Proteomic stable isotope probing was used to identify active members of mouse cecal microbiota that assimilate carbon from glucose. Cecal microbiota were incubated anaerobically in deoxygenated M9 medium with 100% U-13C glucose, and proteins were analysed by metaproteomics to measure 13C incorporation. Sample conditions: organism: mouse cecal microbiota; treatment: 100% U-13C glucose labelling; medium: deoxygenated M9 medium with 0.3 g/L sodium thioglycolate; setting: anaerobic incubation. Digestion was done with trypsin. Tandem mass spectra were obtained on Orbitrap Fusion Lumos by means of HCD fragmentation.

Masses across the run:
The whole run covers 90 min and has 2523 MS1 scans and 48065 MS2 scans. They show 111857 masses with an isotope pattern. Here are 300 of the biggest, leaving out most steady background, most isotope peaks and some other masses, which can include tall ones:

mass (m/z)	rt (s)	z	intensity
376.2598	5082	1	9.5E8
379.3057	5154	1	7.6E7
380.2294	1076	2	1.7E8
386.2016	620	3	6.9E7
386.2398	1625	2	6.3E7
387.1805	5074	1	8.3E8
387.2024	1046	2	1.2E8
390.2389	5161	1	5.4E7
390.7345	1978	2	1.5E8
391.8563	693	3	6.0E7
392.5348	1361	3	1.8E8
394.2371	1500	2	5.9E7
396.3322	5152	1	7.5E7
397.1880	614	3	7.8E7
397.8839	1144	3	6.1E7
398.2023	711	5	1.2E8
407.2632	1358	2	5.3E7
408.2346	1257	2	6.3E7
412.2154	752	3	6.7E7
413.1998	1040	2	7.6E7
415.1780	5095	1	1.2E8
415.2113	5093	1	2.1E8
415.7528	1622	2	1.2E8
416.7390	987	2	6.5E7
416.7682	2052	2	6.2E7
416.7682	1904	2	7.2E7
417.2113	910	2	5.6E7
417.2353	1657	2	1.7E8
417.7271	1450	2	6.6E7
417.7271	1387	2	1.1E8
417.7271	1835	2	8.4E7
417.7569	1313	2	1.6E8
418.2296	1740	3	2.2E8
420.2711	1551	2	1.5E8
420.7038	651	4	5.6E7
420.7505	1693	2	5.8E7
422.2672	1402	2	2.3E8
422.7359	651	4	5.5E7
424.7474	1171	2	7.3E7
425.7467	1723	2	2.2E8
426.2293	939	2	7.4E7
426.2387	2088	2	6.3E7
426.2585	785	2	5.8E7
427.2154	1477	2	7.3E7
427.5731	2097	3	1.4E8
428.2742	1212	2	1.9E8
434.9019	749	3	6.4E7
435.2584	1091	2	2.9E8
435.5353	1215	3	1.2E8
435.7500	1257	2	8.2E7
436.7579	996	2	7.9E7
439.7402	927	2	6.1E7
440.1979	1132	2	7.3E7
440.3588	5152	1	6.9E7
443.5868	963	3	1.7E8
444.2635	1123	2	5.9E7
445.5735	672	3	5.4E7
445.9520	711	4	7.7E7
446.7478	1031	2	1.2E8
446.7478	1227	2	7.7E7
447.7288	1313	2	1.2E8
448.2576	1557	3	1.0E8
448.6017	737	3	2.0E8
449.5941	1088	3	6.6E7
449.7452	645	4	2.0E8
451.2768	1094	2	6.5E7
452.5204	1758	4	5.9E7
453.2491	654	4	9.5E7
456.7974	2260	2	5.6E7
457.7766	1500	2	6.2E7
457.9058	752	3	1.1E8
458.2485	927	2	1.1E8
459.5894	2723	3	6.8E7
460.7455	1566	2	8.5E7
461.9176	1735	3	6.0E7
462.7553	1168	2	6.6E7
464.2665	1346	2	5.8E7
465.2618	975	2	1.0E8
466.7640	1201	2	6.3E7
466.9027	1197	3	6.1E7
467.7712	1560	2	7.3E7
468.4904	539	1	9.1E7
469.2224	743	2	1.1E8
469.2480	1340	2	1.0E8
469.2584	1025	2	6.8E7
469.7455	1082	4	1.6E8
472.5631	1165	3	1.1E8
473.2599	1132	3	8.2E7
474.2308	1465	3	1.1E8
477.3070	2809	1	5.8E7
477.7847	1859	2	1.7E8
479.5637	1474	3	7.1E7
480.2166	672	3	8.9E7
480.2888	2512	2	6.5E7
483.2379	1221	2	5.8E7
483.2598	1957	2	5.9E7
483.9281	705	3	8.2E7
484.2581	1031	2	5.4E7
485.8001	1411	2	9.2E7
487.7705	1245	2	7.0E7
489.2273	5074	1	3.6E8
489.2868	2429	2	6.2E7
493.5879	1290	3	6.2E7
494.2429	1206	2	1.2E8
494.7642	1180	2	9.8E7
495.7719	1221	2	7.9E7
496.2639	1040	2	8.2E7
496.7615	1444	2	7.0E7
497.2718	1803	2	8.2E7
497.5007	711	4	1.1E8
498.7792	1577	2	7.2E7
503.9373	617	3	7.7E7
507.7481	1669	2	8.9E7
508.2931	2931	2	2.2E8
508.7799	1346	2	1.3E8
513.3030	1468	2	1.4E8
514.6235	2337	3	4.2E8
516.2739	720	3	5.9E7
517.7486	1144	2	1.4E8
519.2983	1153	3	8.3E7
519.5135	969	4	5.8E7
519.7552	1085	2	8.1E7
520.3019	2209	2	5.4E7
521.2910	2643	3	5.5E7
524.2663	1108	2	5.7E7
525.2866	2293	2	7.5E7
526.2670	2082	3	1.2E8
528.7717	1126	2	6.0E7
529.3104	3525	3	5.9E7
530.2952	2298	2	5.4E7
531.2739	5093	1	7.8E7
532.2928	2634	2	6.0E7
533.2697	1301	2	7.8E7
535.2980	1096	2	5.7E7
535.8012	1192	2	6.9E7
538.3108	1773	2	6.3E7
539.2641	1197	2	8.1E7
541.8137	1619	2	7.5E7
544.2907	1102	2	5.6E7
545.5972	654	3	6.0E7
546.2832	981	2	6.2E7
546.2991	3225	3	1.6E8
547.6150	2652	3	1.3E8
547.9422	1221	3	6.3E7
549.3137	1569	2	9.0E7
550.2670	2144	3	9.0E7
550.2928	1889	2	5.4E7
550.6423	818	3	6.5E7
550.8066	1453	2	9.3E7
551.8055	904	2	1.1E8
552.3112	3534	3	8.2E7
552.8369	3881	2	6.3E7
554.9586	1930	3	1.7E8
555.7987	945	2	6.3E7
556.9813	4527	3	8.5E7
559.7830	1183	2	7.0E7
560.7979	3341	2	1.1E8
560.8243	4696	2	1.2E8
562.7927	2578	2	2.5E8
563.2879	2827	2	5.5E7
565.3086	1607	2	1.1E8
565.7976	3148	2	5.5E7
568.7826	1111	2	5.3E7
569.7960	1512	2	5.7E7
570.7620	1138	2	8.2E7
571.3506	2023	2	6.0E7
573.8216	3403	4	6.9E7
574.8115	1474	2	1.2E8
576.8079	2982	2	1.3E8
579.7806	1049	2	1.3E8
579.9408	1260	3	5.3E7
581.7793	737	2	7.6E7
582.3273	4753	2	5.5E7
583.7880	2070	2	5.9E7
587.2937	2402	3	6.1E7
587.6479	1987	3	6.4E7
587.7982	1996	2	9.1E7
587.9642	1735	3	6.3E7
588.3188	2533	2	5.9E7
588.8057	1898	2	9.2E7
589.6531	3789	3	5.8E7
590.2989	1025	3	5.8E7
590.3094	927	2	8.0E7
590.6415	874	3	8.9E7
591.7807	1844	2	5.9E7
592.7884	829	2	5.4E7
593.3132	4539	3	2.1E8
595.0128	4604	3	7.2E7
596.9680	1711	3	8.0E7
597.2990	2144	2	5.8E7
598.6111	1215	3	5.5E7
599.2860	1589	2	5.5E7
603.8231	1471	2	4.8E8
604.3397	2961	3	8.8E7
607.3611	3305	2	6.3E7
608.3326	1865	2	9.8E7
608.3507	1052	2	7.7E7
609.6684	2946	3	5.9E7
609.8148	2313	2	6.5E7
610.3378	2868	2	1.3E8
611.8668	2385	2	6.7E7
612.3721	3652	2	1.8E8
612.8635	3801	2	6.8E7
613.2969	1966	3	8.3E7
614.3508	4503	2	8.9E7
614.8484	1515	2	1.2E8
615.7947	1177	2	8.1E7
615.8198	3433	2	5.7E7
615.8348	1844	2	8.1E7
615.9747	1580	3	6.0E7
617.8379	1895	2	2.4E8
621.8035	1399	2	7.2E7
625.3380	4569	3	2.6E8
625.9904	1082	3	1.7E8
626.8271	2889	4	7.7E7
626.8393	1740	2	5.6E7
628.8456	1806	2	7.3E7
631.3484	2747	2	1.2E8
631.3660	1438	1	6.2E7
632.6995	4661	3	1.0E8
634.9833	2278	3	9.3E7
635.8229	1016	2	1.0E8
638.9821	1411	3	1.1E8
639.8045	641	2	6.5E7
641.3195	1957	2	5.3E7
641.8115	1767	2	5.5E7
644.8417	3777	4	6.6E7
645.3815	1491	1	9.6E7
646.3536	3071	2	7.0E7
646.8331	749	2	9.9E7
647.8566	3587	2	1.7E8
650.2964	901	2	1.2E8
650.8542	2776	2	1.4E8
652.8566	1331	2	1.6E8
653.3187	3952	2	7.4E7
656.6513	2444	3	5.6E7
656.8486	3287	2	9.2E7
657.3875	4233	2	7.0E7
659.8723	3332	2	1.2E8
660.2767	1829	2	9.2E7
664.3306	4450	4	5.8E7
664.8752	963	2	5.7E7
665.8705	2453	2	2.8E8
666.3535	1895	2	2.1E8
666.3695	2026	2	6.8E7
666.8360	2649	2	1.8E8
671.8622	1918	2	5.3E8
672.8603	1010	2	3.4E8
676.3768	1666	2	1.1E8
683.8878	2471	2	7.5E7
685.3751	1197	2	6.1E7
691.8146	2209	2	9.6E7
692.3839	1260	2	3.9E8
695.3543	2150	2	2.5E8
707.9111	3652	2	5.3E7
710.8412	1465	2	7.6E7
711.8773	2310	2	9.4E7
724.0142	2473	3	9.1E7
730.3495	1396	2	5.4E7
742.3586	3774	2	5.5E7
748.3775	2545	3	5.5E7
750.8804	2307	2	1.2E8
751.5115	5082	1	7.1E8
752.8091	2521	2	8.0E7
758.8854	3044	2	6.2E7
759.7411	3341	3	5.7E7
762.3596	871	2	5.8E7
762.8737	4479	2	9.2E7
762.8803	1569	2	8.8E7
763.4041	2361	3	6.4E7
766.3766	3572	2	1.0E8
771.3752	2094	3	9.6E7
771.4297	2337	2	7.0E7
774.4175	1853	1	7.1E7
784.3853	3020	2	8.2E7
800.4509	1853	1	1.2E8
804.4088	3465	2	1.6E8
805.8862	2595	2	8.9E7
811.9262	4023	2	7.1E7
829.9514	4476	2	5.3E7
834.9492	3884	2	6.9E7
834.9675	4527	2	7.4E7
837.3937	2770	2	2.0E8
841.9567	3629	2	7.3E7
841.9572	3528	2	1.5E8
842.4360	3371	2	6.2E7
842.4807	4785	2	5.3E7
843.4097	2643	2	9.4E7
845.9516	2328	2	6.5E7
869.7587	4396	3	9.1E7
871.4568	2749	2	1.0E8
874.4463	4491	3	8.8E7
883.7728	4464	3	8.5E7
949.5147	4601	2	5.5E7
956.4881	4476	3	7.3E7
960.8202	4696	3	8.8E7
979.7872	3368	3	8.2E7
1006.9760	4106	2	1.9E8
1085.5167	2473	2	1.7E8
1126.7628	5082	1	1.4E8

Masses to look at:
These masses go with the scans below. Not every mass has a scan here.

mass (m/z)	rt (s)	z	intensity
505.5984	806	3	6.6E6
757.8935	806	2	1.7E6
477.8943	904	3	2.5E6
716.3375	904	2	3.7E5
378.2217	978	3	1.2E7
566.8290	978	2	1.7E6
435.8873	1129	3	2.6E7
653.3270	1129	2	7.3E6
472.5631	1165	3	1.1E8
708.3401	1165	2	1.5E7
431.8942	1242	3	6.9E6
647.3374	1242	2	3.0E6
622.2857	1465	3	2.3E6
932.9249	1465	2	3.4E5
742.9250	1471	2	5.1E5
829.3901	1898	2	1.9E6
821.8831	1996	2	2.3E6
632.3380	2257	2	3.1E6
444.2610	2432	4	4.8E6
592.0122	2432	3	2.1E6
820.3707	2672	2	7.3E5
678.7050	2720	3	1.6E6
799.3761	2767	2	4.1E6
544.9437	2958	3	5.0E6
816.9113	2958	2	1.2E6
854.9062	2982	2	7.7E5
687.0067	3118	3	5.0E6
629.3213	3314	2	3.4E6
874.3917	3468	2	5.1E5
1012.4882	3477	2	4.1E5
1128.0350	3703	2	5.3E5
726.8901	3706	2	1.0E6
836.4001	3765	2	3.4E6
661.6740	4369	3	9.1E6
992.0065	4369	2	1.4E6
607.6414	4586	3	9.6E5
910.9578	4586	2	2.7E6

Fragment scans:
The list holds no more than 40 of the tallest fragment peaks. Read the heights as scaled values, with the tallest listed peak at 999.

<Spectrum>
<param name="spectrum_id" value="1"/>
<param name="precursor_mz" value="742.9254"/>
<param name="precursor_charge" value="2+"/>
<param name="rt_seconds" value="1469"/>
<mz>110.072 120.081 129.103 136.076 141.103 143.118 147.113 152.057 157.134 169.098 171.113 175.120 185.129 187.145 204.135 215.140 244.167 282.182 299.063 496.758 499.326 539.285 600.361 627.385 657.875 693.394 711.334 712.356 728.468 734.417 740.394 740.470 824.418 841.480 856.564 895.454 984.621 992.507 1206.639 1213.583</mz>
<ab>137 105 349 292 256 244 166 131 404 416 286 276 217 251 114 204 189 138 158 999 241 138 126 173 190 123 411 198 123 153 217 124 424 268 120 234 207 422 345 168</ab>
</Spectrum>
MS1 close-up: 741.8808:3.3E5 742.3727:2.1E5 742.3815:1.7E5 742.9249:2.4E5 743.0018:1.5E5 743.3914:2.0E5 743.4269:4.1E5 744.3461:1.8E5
Assignment: VADNTGAKEVLVIR (99%)
Identified fragments: 143.118 a2; 171.113 b2; 175.120 y1; 600.361 y11++; 657.875 y12++; 693.394 y13++; 728.468 y6; 734.417 p-NH3++; 856.564 y7; 984.621 y9

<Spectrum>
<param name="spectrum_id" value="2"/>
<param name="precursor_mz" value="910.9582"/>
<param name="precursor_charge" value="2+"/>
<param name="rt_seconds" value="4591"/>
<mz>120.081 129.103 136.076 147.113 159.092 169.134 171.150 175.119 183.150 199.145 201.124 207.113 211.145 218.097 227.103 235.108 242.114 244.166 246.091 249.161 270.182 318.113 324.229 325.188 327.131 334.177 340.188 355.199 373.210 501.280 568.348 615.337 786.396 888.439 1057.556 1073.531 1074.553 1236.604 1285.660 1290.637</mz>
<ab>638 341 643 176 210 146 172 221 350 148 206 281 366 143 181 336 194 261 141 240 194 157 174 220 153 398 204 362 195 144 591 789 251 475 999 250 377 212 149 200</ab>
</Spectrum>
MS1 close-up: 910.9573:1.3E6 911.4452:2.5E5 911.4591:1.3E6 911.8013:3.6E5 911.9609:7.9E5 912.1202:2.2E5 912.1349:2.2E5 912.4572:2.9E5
Assignment: SFVMADIPGIIEGASEGK (90%)
Identified fragments: 120.081 imm F; 129.103 y1-H2O; 147.113 y1; 207.113 a2; 235.108 b2; 318.113 int MAD; 334.177 b3; 1057.556 y11; 1285.660 y13

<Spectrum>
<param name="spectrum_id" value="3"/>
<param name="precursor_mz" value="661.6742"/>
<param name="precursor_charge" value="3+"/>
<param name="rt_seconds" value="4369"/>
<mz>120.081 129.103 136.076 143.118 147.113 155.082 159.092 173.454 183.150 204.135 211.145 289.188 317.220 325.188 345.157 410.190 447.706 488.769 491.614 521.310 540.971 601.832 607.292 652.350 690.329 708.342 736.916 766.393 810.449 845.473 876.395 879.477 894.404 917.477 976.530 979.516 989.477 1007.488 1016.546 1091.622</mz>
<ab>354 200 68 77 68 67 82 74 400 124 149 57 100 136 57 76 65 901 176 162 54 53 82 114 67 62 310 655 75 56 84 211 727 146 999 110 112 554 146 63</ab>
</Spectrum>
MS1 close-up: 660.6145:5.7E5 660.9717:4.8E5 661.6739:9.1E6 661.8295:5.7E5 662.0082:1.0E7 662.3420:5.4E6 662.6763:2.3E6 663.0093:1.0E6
Assignment: KMFEATEGLPINMGFLGK (99%)
Identified fragments: 120.081 imm F; 129.103 y1-H2O; 147.113 y1; 183.150 int LP-CO; 204.135 y2; 211.145 int LP; 317.220 y3; 325.188 int PIN; 410.190 b7-H2O++; 447.706 b8++; 488.769 y9++; 521.310 y5; 607.292 b5; 652.350 y6; 690.329 b6-H2O; 708.342 b6; 766.393 y7; 876.395 b8-H2O; 879.477 y8; 894.404 b8; 976.530 y9; 989.477 b9-H2O; 1007.488 b9

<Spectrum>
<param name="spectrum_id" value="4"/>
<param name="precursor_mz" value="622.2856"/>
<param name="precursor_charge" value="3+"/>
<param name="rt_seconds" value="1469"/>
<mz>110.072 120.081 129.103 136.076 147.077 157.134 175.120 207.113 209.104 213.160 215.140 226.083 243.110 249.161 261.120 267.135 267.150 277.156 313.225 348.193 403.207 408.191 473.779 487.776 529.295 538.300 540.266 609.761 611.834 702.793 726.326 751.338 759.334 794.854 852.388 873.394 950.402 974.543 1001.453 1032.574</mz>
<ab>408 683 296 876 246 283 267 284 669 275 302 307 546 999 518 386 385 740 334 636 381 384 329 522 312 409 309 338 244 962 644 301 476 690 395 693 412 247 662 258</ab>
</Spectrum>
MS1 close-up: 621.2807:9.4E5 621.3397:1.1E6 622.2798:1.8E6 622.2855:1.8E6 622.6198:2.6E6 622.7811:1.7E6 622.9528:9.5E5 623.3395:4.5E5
Assignment: LYALGEC[+57.0215]SC[+57.0215]TGLHGGNR (90%)
Identified fragments: 110.072 imm H; 136.076 imm Y; 175.120 y1; 249.161 a2; 277.156 b2; 348.193 b3; 403.207 y4; 540.266 y5; 609.761 y11++; 702.793 y13++; 751.338 b14-H2O++; 759.334 y14++; 794.854 y15++

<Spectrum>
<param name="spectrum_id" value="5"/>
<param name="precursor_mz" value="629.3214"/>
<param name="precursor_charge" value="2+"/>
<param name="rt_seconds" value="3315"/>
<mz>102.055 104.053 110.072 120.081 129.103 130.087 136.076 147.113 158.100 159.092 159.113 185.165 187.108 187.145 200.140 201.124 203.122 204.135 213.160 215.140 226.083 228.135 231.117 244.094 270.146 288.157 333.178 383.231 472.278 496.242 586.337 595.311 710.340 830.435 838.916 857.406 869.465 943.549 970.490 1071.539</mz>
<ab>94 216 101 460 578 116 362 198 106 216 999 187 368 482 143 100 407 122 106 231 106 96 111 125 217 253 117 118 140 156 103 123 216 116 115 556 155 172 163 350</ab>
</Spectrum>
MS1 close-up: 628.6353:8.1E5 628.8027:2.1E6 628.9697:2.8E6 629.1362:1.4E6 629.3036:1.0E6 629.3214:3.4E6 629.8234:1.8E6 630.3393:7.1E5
Assignment: SVTLFDVYEGK (99%)
Identified fragments: 102.055 imm E; 120.081 imm F; 129.103 y1-H2O; 130.087 y1-NH3; 136.076 imm Y; 147.113 y1; 159.113 a2; 187.108 b2; 187.145 int TL-CO; 201.124 int VT; 204.135 y2; 215.140 int TL; 270.146 b3-H2O; 288.157 b3; 333.178 y3; 383.231 b4-H2O; 496.242 y4; 595.311 y5; 710.340 y6; 857.406 y7; 970.490 y8; 1071.539 y9

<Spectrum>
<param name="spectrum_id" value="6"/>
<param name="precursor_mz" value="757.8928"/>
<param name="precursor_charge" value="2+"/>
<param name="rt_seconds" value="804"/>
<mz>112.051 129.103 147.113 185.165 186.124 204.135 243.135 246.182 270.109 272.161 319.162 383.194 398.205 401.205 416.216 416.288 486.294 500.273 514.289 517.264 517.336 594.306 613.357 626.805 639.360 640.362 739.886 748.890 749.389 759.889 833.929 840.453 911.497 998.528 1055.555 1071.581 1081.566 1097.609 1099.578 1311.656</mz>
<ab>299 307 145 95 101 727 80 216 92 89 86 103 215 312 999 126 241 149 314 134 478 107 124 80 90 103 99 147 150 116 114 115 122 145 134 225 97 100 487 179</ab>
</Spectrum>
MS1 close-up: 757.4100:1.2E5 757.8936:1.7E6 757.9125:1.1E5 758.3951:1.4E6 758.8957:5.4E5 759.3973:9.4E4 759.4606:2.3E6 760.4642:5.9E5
Assignment: VIDREINASTPDGK (99%)
Identified fragments: 129.103 y1-H2O; 147.113 y1; 185.165 a2; 186.124 y2-H2O; 204.135 y2; 243.135 int EI; 270.109 int PDG; 319.162 y3; 398.205 y4-H2O; 416.216 y4; 517.264 y5; 594.306 y11++; 748.890 p-H2O++; 749.389 p-NH3++; 840.453 b7; 911.497 b8; 998.528 b9; 1071.581 a10; 1081.566 b10-H2O; 1099.578 b10; 1311.656 b12

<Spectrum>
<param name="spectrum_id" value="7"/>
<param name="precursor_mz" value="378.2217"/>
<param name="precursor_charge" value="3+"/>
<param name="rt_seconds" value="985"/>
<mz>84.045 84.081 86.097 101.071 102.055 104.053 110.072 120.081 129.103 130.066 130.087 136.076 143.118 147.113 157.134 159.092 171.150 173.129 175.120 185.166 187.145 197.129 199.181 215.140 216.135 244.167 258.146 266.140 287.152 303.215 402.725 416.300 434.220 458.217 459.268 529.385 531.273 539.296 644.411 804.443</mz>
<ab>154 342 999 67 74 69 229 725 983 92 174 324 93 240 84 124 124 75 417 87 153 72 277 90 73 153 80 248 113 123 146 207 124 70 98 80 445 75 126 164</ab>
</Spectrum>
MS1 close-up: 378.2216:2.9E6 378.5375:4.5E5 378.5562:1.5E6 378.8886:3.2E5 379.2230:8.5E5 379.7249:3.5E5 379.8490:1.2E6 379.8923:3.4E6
Assignment: SKIC[+57.0215]DILKR (99%)
Identified fragments: 84.081 imm K-NH3; 86.097 imm L/I; 175.120 y1; 216.135 b2; 303.215 y2; 402.725 y6++; 416.300 y3; 459.268 y7++; 529.385 y4; 644.411 y5; 804.443 y6

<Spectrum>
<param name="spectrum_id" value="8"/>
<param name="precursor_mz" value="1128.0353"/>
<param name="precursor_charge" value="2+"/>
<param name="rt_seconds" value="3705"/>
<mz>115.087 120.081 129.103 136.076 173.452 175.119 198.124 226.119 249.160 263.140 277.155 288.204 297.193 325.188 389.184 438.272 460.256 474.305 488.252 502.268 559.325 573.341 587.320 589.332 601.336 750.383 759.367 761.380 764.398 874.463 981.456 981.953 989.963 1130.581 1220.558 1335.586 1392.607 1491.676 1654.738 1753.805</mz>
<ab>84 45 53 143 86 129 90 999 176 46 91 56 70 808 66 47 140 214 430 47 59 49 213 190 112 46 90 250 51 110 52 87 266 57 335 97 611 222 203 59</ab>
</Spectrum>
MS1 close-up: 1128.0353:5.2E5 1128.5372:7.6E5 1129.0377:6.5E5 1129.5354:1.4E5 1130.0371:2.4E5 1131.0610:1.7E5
Assignment: IYPQVYVGDGC[+57.0215]EIGDDSVLR (99%)
Identified fragments: 136.076 imm Y; 175.119 y1; 198.124 int PQ-CO; 226.119 int PQ; 249.160 a2; 263.140 int VY; 277.155 b2; 288.204 y2; 325.188 int PQV; 389.184 int YPQ; 474.305 y4; 488.252 int YPQV; 502.268 b4; 573.341 a5; 587.320 int PQVYV; 589.332 y5; 601.336 b5; 761.380 y7; 764.398 b6; 874.463 y8; 981.456 y18-NH3++; 981.953 y18-NH3++ M+1; 989.963 y18++; 1220.558 y11; 1335.586 y12; 1392.607 y13; 1491.676 y14; 1654.738 y15; 1753.805 y16

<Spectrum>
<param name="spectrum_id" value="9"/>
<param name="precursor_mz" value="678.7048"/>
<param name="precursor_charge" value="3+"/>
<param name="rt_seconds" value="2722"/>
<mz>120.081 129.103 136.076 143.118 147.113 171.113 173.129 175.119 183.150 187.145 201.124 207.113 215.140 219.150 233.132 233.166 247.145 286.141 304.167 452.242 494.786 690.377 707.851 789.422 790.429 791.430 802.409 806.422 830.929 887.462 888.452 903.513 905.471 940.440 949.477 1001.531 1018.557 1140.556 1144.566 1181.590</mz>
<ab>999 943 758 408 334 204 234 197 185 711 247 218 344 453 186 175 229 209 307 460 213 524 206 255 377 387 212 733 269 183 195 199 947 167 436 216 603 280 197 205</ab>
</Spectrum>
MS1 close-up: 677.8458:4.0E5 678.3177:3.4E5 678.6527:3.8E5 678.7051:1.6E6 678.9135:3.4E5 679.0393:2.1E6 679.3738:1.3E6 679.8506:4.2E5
Assignment: FVKYPGNPLLNTGSTNALK (90%)
Identified fragments: 120.081 imm F; 129.103 y1-H2O; 136.076 imm Y; 147.113 y1; 219.150 a2; 247.145 b2; 452.242 b8++; 690.377 y7; 791.430 y8; 806.422 b7; 887.462 y9-H2O; 888.452 y9-NH3; 905.471 y9; 1001.531 y10-NH3; 1018.557 y10

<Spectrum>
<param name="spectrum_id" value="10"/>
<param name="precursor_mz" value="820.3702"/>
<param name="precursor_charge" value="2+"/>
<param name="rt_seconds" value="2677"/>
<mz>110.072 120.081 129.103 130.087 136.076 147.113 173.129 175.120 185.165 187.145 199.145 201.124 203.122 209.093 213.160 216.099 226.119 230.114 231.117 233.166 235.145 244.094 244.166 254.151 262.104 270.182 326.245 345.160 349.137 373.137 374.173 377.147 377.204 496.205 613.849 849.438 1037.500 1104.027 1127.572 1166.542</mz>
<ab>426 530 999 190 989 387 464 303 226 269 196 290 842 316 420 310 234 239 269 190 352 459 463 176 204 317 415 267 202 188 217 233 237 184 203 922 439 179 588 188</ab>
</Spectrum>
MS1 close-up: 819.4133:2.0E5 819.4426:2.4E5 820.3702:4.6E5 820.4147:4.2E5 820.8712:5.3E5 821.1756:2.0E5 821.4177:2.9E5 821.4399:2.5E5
Assignment: MVNEEGMPFEVTEK (99%)
Identified fragments: 120.081 imm F; 129.103 y1-H2O; 130.087 y1-NH3; 147.113 y1; 203.122 a2; 231.117 b2; 345.160 b3; 373.137 int NEE; 374.173 int PFE; 377.204 y3; 849.438 y7; 1037.500 y9; 1166.542 y10

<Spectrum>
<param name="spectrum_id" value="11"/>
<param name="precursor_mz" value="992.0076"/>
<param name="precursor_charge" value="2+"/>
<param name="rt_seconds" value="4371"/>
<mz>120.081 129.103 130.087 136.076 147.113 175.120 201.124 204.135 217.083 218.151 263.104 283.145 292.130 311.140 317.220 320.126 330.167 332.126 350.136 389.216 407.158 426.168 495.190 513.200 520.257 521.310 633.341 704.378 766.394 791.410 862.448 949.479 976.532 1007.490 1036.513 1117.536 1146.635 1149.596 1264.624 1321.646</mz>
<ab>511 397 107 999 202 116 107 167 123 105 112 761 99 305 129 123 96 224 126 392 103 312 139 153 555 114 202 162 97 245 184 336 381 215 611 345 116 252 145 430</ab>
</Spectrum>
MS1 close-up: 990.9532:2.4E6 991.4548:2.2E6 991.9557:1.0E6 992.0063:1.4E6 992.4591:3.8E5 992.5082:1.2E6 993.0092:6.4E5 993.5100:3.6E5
Same neutral mass as scan 3, in a different charge state and at about the same time. The peaks in common include scan 3's b9, y1, y2, y3, y5, y7 and y9.
Assignment: KMFEATEGLPINMGFLGK (90%)
Identified fragments: 120.081 imm F; 129.103 y1-H2O; 130.087 y1-NH3; 147.113 y1; 204.135 y2; 317.220 y3; 521.310 y5; 766.394 y7; 862.448 y16++; 976.532 y9; 1007.490 b9; 1146.635 y11
Probable second peptide in the scan: YFDSFGDLSSASAIMGNAK/2 at m/z 990.95, with 218.151 y2; 311.140 b2; 389.216 y4; 426.168 b3; 513.200 b4; 520.257 y5; 633.341 y6; 704.378 y7; 791.410 y8; 949.479 y10; 1036.513 y11; 1149.596 y12; 1264.624 y13; 1321.646 y14

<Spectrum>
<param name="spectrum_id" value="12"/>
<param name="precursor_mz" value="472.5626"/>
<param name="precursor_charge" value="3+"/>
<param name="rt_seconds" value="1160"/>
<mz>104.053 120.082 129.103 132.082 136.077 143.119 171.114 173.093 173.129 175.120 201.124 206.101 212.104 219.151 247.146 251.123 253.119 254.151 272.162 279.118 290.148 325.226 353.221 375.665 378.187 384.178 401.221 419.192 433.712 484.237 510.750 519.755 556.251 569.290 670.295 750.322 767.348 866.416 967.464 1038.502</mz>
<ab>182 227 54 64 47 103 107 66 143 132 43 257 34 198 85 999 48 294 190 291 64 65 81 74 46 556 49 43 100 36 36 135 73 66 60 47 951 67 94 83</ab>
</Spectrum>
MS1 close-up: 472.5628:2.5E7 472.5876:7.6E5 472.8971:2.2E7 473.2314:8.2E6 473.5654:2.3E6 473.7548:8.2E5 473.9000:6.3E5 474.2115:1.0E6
Assignment: MFVATVPNHEDR (99%)
Identified fragments: 104.053 imm M; 120.082 imm F; 143.119 int VA-CO; 171.114 int VA; 173.093 int AT; 173.129 int TV-CO; 175.120 y1; 201.124 int TV; 212.104 int PN; 219.151 int FV-CO; 247.146 int FV; 251.123 a2; 254.151 int VAT-H2O; 272.162 int VAT; 279.118 b2; 290.148 y2; 375.665 y6-NH3++; 378.187 b3; 384.178 y6++; 419.192 y3; 433.712 y7++; 484.237 y8++; 510.750 y9-H2O++; 519.755 y9++; 556.251 y4; 569.290 y10++; 670.295 y5; 750.322 y6-NH3; 767.348 y6; 866.416 y7; 967.464 y8; 1038.502 y9

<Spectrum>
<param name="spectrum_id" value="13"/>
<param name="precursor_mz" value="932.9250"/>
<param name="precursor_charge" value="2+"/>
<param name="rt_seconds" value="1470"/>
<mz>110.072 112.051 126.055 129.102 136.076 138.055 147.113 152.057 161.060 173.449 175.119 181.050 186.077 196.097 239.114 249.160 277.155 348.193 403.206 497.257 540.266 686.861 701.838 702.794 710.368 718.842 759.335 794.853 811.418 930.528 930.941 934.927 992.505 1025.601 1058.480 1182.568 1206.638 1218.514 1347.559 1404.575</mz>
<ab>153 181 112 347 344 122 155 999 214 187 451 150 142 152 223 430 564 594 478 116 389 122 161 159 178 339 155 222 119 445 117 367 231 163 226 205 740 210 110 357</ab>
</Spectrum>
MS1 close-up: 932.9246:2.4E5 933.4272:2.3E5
The same neutral mass as scan 4, in a different charge state and at about the same time. Recurring here: that scan's b2, b3, y1, y4, y5, y13++, y14++ and y15++.
Assignment: LYALGEC[+57.0215]SC[+57.0215]TGLHGGNR (99%)
Identified fragments: 110.072 imm H; 136.076 imm Y; 175.119 y1; 249.160 a2; 277.155 b2; 348.193 b3; 403.206 y4; 540.266 y5; 702.794 y13++; 710.368 y7; 759.335 y14++; 794.853 y15++; 811.418 y8; 1058.480 y10; 1218.514 y11; 1347.559 y12; 1404.575 y13

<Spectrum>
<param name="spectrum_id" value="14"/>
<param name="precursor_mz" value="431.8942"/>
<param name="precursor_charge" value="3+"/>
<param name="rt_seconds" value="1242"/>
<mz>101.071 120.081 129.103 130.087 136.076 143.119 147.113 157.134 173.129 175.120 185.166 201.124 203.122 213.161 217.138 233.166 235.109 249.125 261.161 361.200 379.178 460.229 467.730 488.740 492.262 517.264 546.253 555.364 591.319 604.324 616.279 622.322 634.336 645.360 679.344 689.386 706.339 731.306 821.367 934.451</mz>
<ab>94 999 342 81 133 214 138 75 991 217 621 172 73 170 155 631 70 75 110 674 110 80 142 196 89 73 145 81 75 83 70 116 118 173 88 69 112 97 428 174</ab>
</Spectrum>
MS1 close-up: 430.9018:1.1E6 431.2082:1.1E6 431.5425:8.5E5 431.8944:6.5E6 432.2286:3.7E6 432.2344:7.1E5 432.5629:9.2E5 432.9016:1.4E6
Assignment: FIVLDDNSKDK (99%)
Identified fragments: 120.081 imm F; 129.103 y1-H2O; 130.087 y1-NH3; 147.113 y1; 233.166 a2; 261.161 b2; 467.730 y8++; 517.264 y9++; 706.339 y6; 821.367 y7; 934.451 y8

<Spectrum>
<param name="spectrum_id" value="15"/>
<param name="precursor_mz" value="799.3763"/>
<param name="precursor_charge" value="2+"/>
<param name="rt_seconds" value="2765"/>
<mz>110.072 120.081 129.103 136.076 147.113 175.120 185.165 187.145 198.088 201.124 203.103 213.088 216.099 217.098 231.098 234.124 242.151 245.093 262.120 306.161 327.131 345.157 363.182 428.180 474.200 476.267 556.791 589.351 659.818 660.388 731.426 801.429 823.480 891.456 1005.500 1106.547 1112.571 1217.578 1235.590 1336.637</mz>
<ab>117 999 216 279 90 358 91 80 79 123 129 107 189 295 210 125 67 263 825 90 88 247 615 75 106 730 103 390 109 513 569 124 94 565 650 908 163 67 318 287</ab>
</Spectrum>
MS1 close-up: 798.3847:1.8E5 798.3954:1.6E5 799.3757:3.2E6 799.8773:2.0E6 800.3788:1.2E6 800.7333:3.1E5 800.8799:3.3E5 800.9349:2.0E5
Assignment: FNTETNC[+57.0215]AAILGMR (99%)
Identified fragments: 120.081 imm F; 175.120 y1; 198.088 int NT-H2O; 203.103 int TE-CO; 213.088 int TE-H2O; 216.099 int NT; 231.098 int TE; 234.124 a2; 245.093 b2-NH3; 262.120 b2; 306.161 y2; 345.157 b3-H2O; 363.182 y3; 474.200 b4-H2O; 476.267 y4; 589.351 y5; 659.818 y12-H2O++; 660.388 y6; 731.426 y7; 891.456 y8; 1005.500 y9; 1106.547 y10; 1336.637 y12

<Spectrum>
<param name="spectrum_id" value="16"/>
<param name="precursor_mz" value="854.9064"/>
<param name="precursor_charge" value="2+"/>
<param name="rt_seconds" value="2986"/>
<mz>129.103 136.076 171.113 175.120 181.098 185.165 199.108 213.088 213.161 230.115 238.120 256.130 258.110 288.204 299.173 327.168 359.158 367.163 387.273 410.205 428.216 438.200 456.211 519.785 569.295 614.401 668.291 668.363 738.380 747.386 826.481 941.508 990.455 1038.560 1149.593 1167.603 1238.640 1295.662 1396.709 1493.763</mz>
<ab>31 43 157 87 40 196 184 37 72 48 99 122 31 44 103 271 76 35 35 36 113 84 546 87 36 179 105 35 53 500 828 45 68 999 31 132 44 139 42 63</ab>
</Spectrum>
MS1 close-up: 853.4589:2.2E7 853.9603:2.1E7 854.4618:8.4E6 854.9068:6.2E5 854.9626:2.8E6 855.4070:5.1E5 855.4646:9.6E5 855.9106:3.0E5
Assignment: YVDEVIPETSWDQK (55%); PASLADFC[+57.0215]EASTRQR (5%)
Identified fragments, assuming the first: 129.103 y1-H2O; 136.076 imm Y; 438.200 y7-H2O++; 990.455 y8

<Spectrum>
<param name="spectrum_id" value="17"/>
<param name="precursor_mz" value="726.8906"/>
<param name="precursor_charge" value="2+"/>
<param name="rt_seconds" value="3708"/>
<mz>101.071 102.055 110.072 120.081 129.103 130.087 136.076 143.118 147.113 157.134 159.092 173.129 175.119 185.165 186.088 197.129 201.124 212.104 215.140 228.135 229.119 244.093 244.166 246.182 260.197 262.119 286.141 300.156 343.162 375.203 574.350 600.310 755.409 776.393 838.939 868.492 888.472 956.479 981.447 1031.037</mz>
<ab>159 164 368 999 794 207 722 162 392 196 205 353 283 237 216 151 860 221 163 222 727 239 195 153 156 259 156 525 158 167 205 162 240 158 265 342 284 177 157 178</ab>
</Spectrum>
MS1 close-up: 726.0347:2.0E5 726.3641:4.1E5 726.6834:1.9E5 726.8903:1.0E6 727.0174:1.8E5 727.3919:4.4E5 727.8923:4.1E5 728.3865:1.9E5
Assignment: VEDQILYFGQLK (90%)
Identified fragments: 101.071 imm Q; 102.055 imm E; 120.081 imm F; 129.103 y1-H2O; 130.087 y1-NH3; 136.076 imm Y; 147.113 y1; 201.124 a2; 229.119 b2; 260.197 y2; 755.409 y6; 868.492 y7

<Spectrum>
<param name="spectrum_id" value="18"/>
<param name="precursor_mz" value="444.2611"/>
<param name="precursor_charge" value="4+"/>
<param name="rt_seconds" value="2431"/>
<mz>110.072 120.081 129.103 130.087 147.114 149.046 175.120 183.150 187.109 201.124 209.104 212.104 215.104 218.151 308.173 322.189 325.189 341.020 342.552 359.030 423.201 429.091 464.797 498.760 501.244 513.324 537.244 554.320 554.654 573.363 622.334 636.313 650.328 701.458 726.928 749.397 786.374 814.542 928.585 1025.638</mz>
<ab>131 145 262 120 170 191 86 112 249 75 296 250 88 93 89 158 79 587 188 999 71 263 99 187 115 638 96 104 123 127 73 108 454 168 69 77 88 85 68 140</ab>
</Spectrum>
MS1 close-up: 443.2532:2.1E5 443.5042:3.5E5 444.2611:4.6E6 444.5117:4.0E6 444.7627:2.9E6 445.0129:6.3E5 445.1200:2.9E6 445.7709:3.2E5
Assignment: IAHVDGGVPNIKIELAK (99%)
Identified fragments: 110.072 imm H; 129.103 y1-H2O; 130.087 y1-NH3; 147.114 y1; 201.124 y2-NH3; 218.151 y2; 308.173 int AHV; 322.189 b3; 325.189 int PNI; 342.552 y9+++; 423.201 int AHVD; 464.797 y8++; 513.324 y9++; 554.320 y16+++; 554.654 y16+++ M+1; 573.363 y5; 622.334 a7; 650.328 b7; 701.458 y6; 726.928 y14++; 749.397 b8; 814.542 y7; 928.585 y8; 1025.638 y9

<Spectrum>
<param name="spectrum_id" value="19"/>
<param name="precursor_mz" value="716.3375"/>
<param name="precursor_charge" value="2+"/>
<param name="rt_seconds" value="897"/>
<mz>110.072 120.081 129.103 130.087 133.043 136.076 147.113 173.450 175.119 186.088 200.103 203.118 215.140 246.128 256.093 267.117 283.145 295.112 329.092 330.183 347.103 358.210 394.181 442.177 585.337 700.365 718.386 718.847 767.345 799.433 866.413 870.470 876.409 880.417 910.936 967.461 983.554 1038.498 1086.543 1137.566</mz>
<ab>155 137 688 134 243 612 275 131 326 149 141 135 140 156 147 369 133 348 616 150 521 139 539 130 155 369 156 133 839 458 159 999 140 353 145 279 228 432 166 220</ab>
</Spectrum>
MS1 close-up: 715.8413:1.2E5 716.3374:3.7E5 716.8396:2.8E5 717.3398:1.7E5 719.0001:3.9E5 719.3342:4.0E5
Compared with scan 12, the neutral mass is about 15.99 Da heavier. Recurring here: scan 12's y1, y6, y7, y8 and y9. Moved by the same mass: that scan's b2 to 295.112, b3 to 394.181.
Assignment: M[+15.9949]FVATVPNHEDR (99%)
Identified fragments: 110.072 imm H; 120.081 imm F; 175.119 y1; 267.117 a2; 295.112 b2; 330.183 b3-CH4SO; 394.181 b3; 767.345 y6; 866.413 y7; 967.461 y8; 1038.498 y9; 1137.566 y10

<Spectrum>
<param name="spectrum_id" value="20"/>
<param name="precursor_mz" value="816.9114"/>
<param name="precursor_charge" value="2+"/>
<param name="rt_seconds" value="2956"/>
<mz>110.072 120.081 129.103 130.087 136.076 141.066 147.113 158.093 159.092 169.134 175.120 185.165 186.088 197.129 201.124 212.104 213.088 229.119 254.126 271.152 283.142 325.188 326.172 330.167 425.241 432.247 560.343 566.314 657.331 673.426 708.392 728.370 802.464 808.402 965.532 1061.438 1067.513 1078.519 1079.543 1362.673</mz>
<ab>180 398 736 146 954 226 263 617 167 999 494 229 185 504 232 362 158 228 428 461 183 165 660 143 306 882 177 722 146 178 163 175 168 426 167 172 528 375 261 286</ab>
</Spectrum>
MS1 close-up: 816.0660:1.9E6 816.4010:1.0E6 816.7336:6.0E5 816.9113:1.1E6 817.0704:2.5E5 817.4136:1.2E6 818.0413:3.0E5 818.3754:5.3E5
Assignment: NRPVEENLDLFMR (90%)
Identified fragments: 120.081 imm F; 158.093 y1-NH3; 175.120 y1; 254.126 b2-NH3; 271.152 b2; 326.172 int PVE; 566.314 y4; 808.402 p-NH3++; 1067.513 b9; 1362.673 y11
Probable second peptide in the scan: NAPVEVYSYDEVNYELKPSTK/3 at m/z 815.73, with 147.113 y1; 186.088 b2; 283.142 b3; 432.247 y4; 560.343 y5; 673.426 y6; 802.464 y7; 965.532 y8

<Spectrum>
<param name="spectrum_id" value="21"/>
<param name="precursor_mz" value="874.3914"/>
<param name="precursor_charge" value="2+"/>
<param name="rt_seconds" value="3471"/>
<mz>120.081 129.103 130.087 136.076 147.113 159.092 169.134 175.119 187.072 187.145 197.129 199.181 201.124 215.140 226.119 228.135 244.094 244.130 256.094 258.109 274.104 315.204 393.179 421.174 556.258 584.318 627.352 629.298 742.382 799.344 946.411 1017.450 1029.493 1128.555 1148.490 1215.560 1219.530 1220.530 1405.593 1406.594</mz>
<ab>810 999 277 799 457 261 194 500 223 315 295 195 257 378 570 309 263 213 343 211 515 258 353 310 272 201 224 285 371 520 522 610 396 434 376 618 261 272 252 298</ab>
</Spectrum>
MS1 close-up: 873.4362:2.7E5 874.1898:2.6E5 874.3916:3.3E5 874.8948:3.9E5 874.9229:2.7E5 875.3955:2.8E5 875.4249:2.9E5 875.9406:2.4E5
Assignment: VSGVGEAMAFGADYSMR (99%)
Identified fragments: 120.081 imm F; 136.076 imm Y; 175.119 y1; 226.119 b3-H2O; 244.094 int GAD; 244.130 b3; 258.109 int GEA; 556.258 y4; 799.344 y7; 946.411 y8; 1017.450 y9; 1148.490 y10; 1219.530 y11; 1220.530 y11 M+1; 1405.593 y13; 1406.594 y13 M+1

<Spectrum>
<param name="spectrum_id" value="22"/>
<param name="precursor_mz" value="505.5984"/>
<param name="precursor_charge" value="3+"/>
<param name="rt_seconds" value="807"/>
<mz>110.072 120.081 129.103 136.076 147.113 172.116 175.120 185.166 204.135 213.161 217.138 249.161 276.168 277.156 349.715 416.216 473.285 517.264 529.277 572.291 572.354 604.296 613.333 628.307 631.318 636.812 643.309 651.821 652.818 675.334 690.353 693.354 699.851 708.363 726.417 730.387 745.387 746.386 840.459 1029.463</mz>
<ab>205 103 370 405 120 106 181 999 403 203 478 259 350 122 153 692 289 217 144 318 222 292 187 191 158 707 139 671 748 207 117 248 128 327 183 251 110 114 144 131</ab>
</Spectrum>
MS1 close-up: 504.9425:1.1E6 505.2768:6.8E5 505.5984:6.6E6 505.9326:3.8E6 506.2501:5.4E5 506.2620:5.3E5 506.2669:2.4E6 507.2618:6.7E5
The same neutral mass as scan 6, at another charge and at about the same time. Recurring here: that scan's b7, y1, y2, y4 and y5.
Assignment: VIDREINASTPDGK (99%)
Identified fragments: 129.103 y1-H2O; 147.113 y1; 185.166 a2; 204.135 y2; 213.161 b2; 416.216 y4; 517.264 y5; 604.296 y6; 613.333 b5; 643.309 y12-NH3++; 651.821 y12++; 675.334 y7; 699.851 y13-NH3++; 708.363 y13++; 726.417 b6; 840.459 b7

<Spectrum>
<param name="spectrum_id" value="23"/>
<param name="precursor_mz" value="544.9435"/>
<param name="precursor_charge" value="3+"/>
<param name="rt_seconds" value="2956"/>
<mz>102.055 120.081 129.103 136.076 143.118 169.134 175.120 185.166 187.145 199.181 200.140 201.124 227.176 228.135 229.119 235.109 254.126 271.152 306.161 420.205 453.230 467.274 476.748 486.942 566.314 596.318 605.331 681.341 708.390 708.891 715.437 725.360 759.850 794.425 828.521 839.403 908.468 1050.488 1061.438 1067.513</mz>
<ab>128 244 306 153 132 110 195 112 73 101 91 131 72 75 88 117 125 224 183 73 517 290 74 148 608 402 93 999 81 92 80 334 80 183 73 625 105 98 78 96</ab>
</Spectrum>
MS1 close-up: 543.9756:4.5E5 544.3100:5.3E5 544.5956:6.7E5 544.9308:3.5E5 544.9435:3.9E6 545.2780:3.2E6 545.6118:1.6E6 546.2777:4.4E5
Same neutral mass as scan 20, in a different charge state and at about the same time. The peaks in common include that scan's b2, b9, y1 and y4.
Assignment: NRPVEENLDLFMR (99%)
Identified fragments: 102.055 imm E; 120.081 imm F; 175.120 y1; 200.140 int NL-CO; 201.124 int VE-CO; 228.135 int NL; 229.119 int VE; 254.126 b2-NH3; 271.152 b2; 306.161 y2; 420.205 b7++; 453.230 y3; 467.274 b4; 476.748 b8++; 566.314 y4; 596.318 b5; 681.341 y5; 725.360 b6; 794.425 y6; 839.403 b7; 908.468 y7; 1050.488 b9-NH3; 1067.513 b9

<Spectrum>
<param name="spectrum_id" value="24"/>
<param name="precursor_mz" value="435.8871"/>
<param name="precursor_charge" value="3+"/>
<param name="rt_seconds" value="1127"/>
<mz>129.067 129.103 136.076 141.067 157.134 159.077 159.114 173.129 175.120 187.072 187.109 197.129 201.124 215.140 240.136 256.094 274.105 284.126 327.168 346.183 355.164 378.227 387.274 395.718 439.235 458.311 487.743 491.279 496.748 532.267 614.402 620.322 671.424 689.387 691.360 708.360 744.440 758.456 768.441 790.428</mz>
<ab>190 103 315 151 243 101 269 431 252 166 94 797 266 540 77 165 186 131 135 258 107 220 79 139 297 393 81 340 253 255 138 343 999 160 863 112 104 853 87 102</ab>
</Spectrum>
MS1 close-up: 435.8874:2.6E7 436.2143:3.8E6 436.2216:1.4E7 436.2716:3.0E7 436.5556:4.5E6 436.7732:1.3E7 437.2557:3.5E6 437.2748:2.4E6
Assignment: EIADSVAEGMKR (99%)
Identified fragments: 175.120 y1; 215.140 a2; 256.094 int ADS-H2O; 274.105 int ADS; 346.183 y6++; 395.718 y7++; 439.235 y8++; 487.743 y9-H2O++; 491.279 y4; 496.748 y9++; 532.267 y10++; 620.322 y5; 691.360 y6; 790.428 y7

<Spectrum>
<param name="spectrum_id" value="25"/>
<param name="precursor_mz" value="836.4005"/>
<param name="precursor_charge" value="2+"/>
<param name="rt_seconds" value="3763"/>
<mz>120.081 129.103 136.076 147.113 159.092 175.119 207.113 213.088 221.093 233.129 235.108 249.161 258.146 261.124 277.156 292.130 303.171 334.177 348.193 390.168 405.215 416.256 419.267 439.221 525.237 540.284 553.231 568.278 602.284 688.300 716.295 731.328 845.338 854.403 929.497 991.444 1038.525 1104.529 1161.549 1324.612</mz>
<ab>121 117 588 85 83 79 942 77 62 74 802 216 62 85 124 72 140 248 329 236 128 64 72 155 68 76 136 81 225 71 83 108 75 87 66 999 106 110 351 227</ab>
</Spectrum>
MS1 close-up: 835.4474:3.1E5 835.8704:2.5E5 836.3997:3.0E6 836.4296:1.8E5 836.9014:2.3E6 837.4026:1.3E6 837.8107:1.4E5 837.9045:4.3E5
Assignment: AYLYGLPYEYYEK (99%)
Identified fragments: 129.103 y1-H2O; 136.076 imm Y; 147.113 y1; 207.113 a2; 221.093 int YG; 233.129 int PY-CO; 235.108 b2; 249.161 int YL-CO; 258.146 y2-H2O; 261.124 int PY; 277.156 int YL; 334.177 int LYG; 348.193 b3; 390.168 int PYE; 439.221 y3; 540.284 a5; 553.231 int PYEY; 568.278 b5; 602.284 y4; 716.295 int PYEYY; 731.328 y5; 845.338 int PYEYYE; 991.444 y7; 1104.529 y8; 1161.549 y9; 1324.612 y10

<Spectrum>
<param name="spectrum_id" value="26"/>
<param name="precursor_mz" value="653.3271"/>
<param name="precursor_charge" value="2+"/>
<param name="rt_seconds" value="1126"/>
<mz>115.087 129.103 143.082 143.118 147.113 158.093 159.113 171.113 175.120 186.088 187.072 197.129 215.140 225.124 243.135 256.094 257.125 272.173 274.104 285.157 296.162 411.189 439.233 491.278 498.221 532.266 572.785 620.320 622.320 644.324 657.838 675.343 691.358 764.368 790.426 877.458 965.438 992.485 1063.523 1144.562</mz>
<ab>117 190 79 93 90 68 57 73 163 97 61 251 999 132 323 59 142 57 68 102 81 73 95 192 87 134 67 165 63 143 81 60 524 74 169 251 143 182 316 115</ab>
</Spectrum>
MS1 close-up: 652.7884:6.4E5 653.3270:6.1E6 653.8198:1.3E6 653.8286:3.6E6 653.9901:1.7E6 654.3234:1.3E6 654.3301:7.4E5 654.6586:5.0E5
Same neutral mass as scan 24, at another charge and at about the same time. Recurring here: that scan's y1, y4, y5, y6, y7, y8++ and y10++.
Assignment: EIADSVAEGMKR (99%)
Identified fragments: 143.118 int VA-CO; 158.093 y1-NH3; 171.113 int VA; 175.120 y1; 187.072 int AD; 215.140 a2; 225.124 b2-H2O; 243.135 b2; 256.094 int ADS-H2O; 274.104 int ADS; 296.162 b3-H2O; 411.189 b4-H2O; 439.233 y8++; 491.278 y4; 498.221 b5-H2O; 532.266 y10++; 620.320 y5; 644.324 p-H2O++; 691.358 y6; 790.426 y7; 877.458 y8; 992.485 y9; 1063.523 y10

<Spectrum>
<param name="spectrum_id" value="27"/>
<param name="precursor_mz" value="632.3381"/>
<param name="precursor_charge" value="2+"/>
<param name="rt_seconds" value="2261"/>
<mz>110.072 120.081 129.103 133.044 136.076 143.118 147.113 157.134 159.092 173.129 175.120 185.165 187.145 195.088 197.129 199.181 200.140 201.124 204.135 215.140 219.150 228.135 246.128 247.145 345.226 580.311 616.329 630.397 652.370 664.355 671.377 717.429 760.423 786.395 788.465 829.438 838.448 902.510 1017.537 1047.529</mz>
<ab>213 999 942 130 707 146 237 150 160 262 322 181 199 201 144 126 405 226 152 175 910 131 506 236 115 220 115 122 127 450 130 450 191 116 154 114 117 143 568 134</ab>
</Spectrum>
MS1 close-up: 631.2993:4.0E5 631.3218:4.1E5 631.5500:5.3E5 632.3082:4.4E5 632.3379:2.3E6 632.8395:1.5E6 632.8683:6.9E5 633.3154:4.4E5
Assignment: FVDNASTLAGIR (99%)
Identified fragments: 120.081 imm F; 175.120 y1; 219.150 a2; 247.145 b2; 345.226 y3; 630.397 y6; 717.429 y7; 788.465 y8; 902.510 y9; 1017.537 y10

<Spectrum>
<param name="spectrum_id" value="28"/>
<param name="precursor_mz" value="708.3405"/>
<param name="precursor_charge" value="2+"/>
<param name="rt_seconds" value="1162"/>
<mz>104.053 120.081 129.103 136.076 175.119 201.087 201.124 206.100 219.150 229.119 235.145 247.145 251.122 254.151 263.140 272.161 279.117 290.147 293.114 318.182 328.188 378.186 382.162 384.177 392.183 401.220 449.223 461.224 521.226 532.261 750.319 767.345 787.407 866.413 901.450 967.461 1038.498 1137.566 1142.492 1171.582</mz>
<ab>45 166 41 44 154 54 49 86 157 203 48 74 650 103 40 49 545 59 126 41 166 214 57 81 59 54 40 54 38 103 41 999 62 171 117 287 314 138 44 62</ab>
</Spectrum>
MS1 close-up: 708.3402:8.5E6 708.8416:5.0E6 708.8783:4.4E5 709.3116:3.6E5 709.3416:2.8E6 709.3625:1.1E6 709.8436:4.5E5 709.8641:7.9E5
The same neutral mass as scan 12, in a different charge state and at about the same time. The peaks in common include that scan's b3, y1, y2, y6, y6++, y7, y8 and y9.
Assignment: MFVATVPNHEDR (99%)
Identified fragments: 104.053 imm M; 120.081 imm F; 175.119 y1; 201.124 int TV; 219.150 int FV-CO; 247.145 int FV; 251.122 a2; 254.151 int VAT-H2O; 272.161 int VAT; 279.117 b2; 290.147 y2; 318.182 int FVA; 378.186 b3; 384.177 y6++; 449.223 b4; 532.261 b5-H2O; 750.319 y6-NH3; 767.345 y6; 866.413 y7; 967.461 y8; 1038.498 y9; 1137.566 y10

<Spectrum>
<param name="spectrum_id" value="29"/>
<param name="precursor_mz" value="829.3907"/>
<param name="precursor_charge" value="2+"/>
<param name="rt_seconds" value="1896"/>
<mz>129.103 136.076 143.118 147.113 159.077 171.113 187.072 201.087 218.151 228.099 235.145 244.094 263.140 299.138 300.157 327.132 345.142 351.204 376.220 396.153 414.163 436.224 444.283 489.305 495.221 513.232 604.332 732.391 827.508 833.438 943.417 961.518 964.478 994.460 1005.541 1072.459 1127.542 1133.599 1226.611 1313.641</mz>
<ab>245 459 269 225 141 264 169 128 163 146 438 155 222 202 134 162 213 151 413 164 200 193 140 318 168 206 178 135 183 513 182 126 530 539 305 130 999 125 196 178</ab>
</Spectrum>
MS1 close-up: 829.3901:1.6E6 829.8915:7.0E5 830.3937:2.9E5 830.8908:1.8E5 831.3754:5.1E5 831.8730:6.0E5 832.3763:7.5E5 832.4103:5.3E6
Assignment: ADGTSVYMTQDIGTAK (99%)
Identified fragments: 129.103 y1-H2O; 136.076 imm Y; 143.118 int IG-CO; 147.113 y1; 159.077 a2; 171.113 int IG; 187.072 b2; 218.151 y2; 235.145 int VY-CO; 244.094 b3; 263.140 int VY; 327.132 b4-H2O; 345.142 b4; 376.220 y4; 414.163 b5-H2O; 489.305 y5; 513.232 b6-H2O; 604.332 y6; 732.391 y7; 833.438 y8; 964.478 y9; 1127.542 y10; 1226.611 y11; 1313.641 y12

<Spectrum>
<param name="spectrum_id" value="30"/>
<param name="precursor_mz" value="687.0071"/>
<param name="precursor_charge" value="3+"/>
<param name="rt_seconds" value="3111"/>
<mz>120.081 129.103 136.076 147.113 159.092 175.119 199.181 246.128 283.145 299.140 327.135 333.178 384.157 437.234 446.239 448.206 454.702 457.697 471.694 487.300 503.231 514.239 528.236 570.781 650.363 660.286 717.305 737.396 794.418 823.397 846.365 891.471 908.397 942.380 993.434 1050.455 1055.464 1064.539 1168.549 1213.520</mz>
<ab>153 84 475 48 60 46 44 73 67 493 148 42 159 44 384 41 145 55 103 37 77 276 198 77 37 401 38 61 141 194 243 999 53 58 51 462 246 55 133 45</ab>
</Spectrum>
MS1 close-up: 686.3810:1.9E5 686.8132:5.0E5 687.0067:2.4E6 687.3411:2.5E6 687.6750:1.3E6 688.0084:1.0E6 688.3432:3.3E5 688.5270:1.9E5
Assignment: LPEGEHMNFIPGSYAQIR (90%)
Identified fragments: 120.081 imm F; 136.076 imm Y; 175.119 y1; 437.234 y8-H2O++; 446.239 y8++; 454.702 b8++; 487.300 y4; 528.236 b9++; 650.363 y5; 737.396 y6; 794.418 y7; 823.397 y14-NH3++; 891.471 y8; 908.397 b8; 1055.464 b9; 1168.549 b10

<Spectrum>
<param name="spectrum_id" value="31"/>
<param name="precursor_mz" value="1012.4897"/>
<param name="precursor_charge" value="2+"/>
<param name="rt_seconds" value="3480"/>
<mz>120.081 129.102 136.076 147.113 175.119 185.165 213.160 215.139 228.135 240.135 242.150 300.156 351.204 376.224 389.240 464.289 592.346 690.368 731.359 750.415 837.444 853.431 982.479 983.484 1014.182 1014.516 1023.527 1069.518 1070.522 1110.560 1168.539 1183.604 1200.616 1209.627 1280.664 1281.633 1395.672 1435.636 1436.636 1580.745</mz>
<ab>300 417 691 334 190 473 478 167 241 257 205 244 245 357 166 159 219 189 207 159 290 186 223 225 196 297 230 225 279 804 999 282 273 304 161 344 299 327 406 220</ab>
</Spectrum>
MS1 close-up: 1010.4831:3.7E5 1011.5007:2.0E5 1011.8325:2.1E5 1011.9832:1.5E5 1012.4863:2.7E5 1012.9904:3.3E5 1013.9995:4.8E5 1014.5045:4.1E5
Assignment: ITDENGNAVSWSSAGALGFK (99%)
Identified fragments: 120.081 imm F; 129.102 y1-H2O; 147.113 y1; 215.139 b2; 242.150 int GAL; 351.204 y3; 464.289 y4; 592.346 y6; 750.415 y8; 837.444 y9; 1023.527 y10; 1110.560 y11; 1209.627 y12; 1280.664 y13

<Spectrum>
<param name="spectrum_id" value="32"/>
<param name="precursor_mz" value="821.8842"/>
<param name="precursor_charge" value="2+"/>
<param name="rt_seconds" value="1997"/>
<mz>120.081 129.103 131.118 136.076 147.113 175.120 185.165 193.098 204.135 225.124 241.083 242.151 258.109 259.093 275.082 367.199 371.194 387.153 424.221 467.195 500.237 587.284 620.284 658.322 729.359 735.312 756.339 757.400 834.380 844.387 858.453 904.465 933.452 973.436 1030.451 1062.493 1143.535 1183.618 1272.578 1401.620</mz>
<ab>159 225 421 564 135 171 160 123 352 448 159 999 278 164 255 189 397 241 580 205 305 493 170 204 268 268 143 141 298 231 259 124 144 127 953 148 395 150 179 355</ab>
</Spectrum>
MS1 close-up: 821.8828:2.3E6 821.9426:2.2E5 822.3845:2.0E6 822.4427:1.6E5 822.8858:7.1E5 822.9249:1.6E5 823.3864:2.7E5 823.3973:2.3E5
Assignment: IQEELGDAAQ[+0.9840]YGYGK (95%)
Identified fragments: 129.103 y1-H2O; 136.076 imm Y; 147.113 y1; 204.135 y2; 225.124 b2-NH3; 241.083 int EE-H2O; 242.151 b2; 258.109 int QE; 259.093 int EE; 367.199 y3; 371.194 b3; 387.153 int QEE; 424.221 y4; 500.237 b4; 587.284 y5; 756.339 y14-H2O++; 973.436 y9; 1030.451 y10; 1143.535 y11; 1272.578 y12; 1401.620 y13

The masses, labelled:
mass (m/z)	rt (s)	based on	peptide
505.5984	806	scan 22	VIDREINASTPDGK
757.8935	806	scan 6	VIDREINASTPDGK
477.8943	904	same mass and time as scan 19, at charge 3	M[+15.9949]FVATVPNHEDR
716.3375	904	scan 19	M[+15.9949]FVATVPNHEDR
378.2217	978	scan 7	SKIC[+57.0215]DILKR
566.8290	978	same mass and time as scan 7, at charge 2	SKIC[+57.0215]DILKR
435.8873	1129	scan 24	EIADSVAEGMKR
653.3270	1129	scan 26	EIADSVAEGMKR
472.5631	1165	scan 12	MFVATVPNHEDR
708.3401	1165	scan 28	MFVATVPNHEDR
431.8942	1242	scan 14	FIVLDDNSKDK
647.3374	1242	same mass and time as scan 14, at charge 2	FIVLDDNSKDK
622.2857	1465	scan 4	LYALGEC[+57.0215]SC[+57.0215]TGLHGGNR
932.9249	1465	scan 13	LYALGEC[+57.0215]SC[+57.0215]TGLHGGNR
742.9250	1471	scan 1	VADNTGAKEVLVIR
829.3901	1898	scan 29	ADGTSVYMTQDIGTAK
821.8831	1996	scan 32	IQEELGDAAQ[+0.9840]YGYGK
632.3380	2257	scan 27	FVDNASTLAGIR
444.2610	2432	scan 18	IAHVDGGVPNIKIELAK
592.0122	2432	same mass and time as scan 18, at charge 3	IAHVDGGVPNIKIELAK
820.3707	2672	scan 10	MVNEEGMPFEVTEK
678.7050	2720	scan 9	FVKYPGNPLLNTGSTNALK
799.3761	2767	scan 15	FNTETNC[+57.0215]AAILGMR
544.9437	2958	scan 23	NRPVEENLDLFMR
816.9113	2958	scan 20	NRPVEENLDLFMR
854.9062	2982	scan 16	YVDEVIPETSWDQK (uncertain)
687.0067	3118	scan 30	LPEGEHMNFIPGSYAQIR
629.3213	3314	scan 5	SVTLFDVYEGK
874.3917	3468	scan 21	VSGVGEAMAFGADYSMR
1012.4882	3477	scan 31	ITDENGNAVSWSSAGALGFK
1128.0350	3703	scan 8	IYPQVYVGDGC[+57.0215]EIGDDSVLR
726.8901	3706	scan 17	VEDQILYFGQLK
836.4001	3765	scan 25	AYLYGLPYEYYEK
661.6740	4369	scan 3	KMFEATEGLPINMGFLGK
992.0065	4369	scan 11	KMFEATEGLPINMGFLGK
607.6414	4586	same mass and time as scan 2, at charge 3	SFVMADIPGIIEGASEGK
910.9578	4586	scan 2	SFVMADIPGIIEGASEGK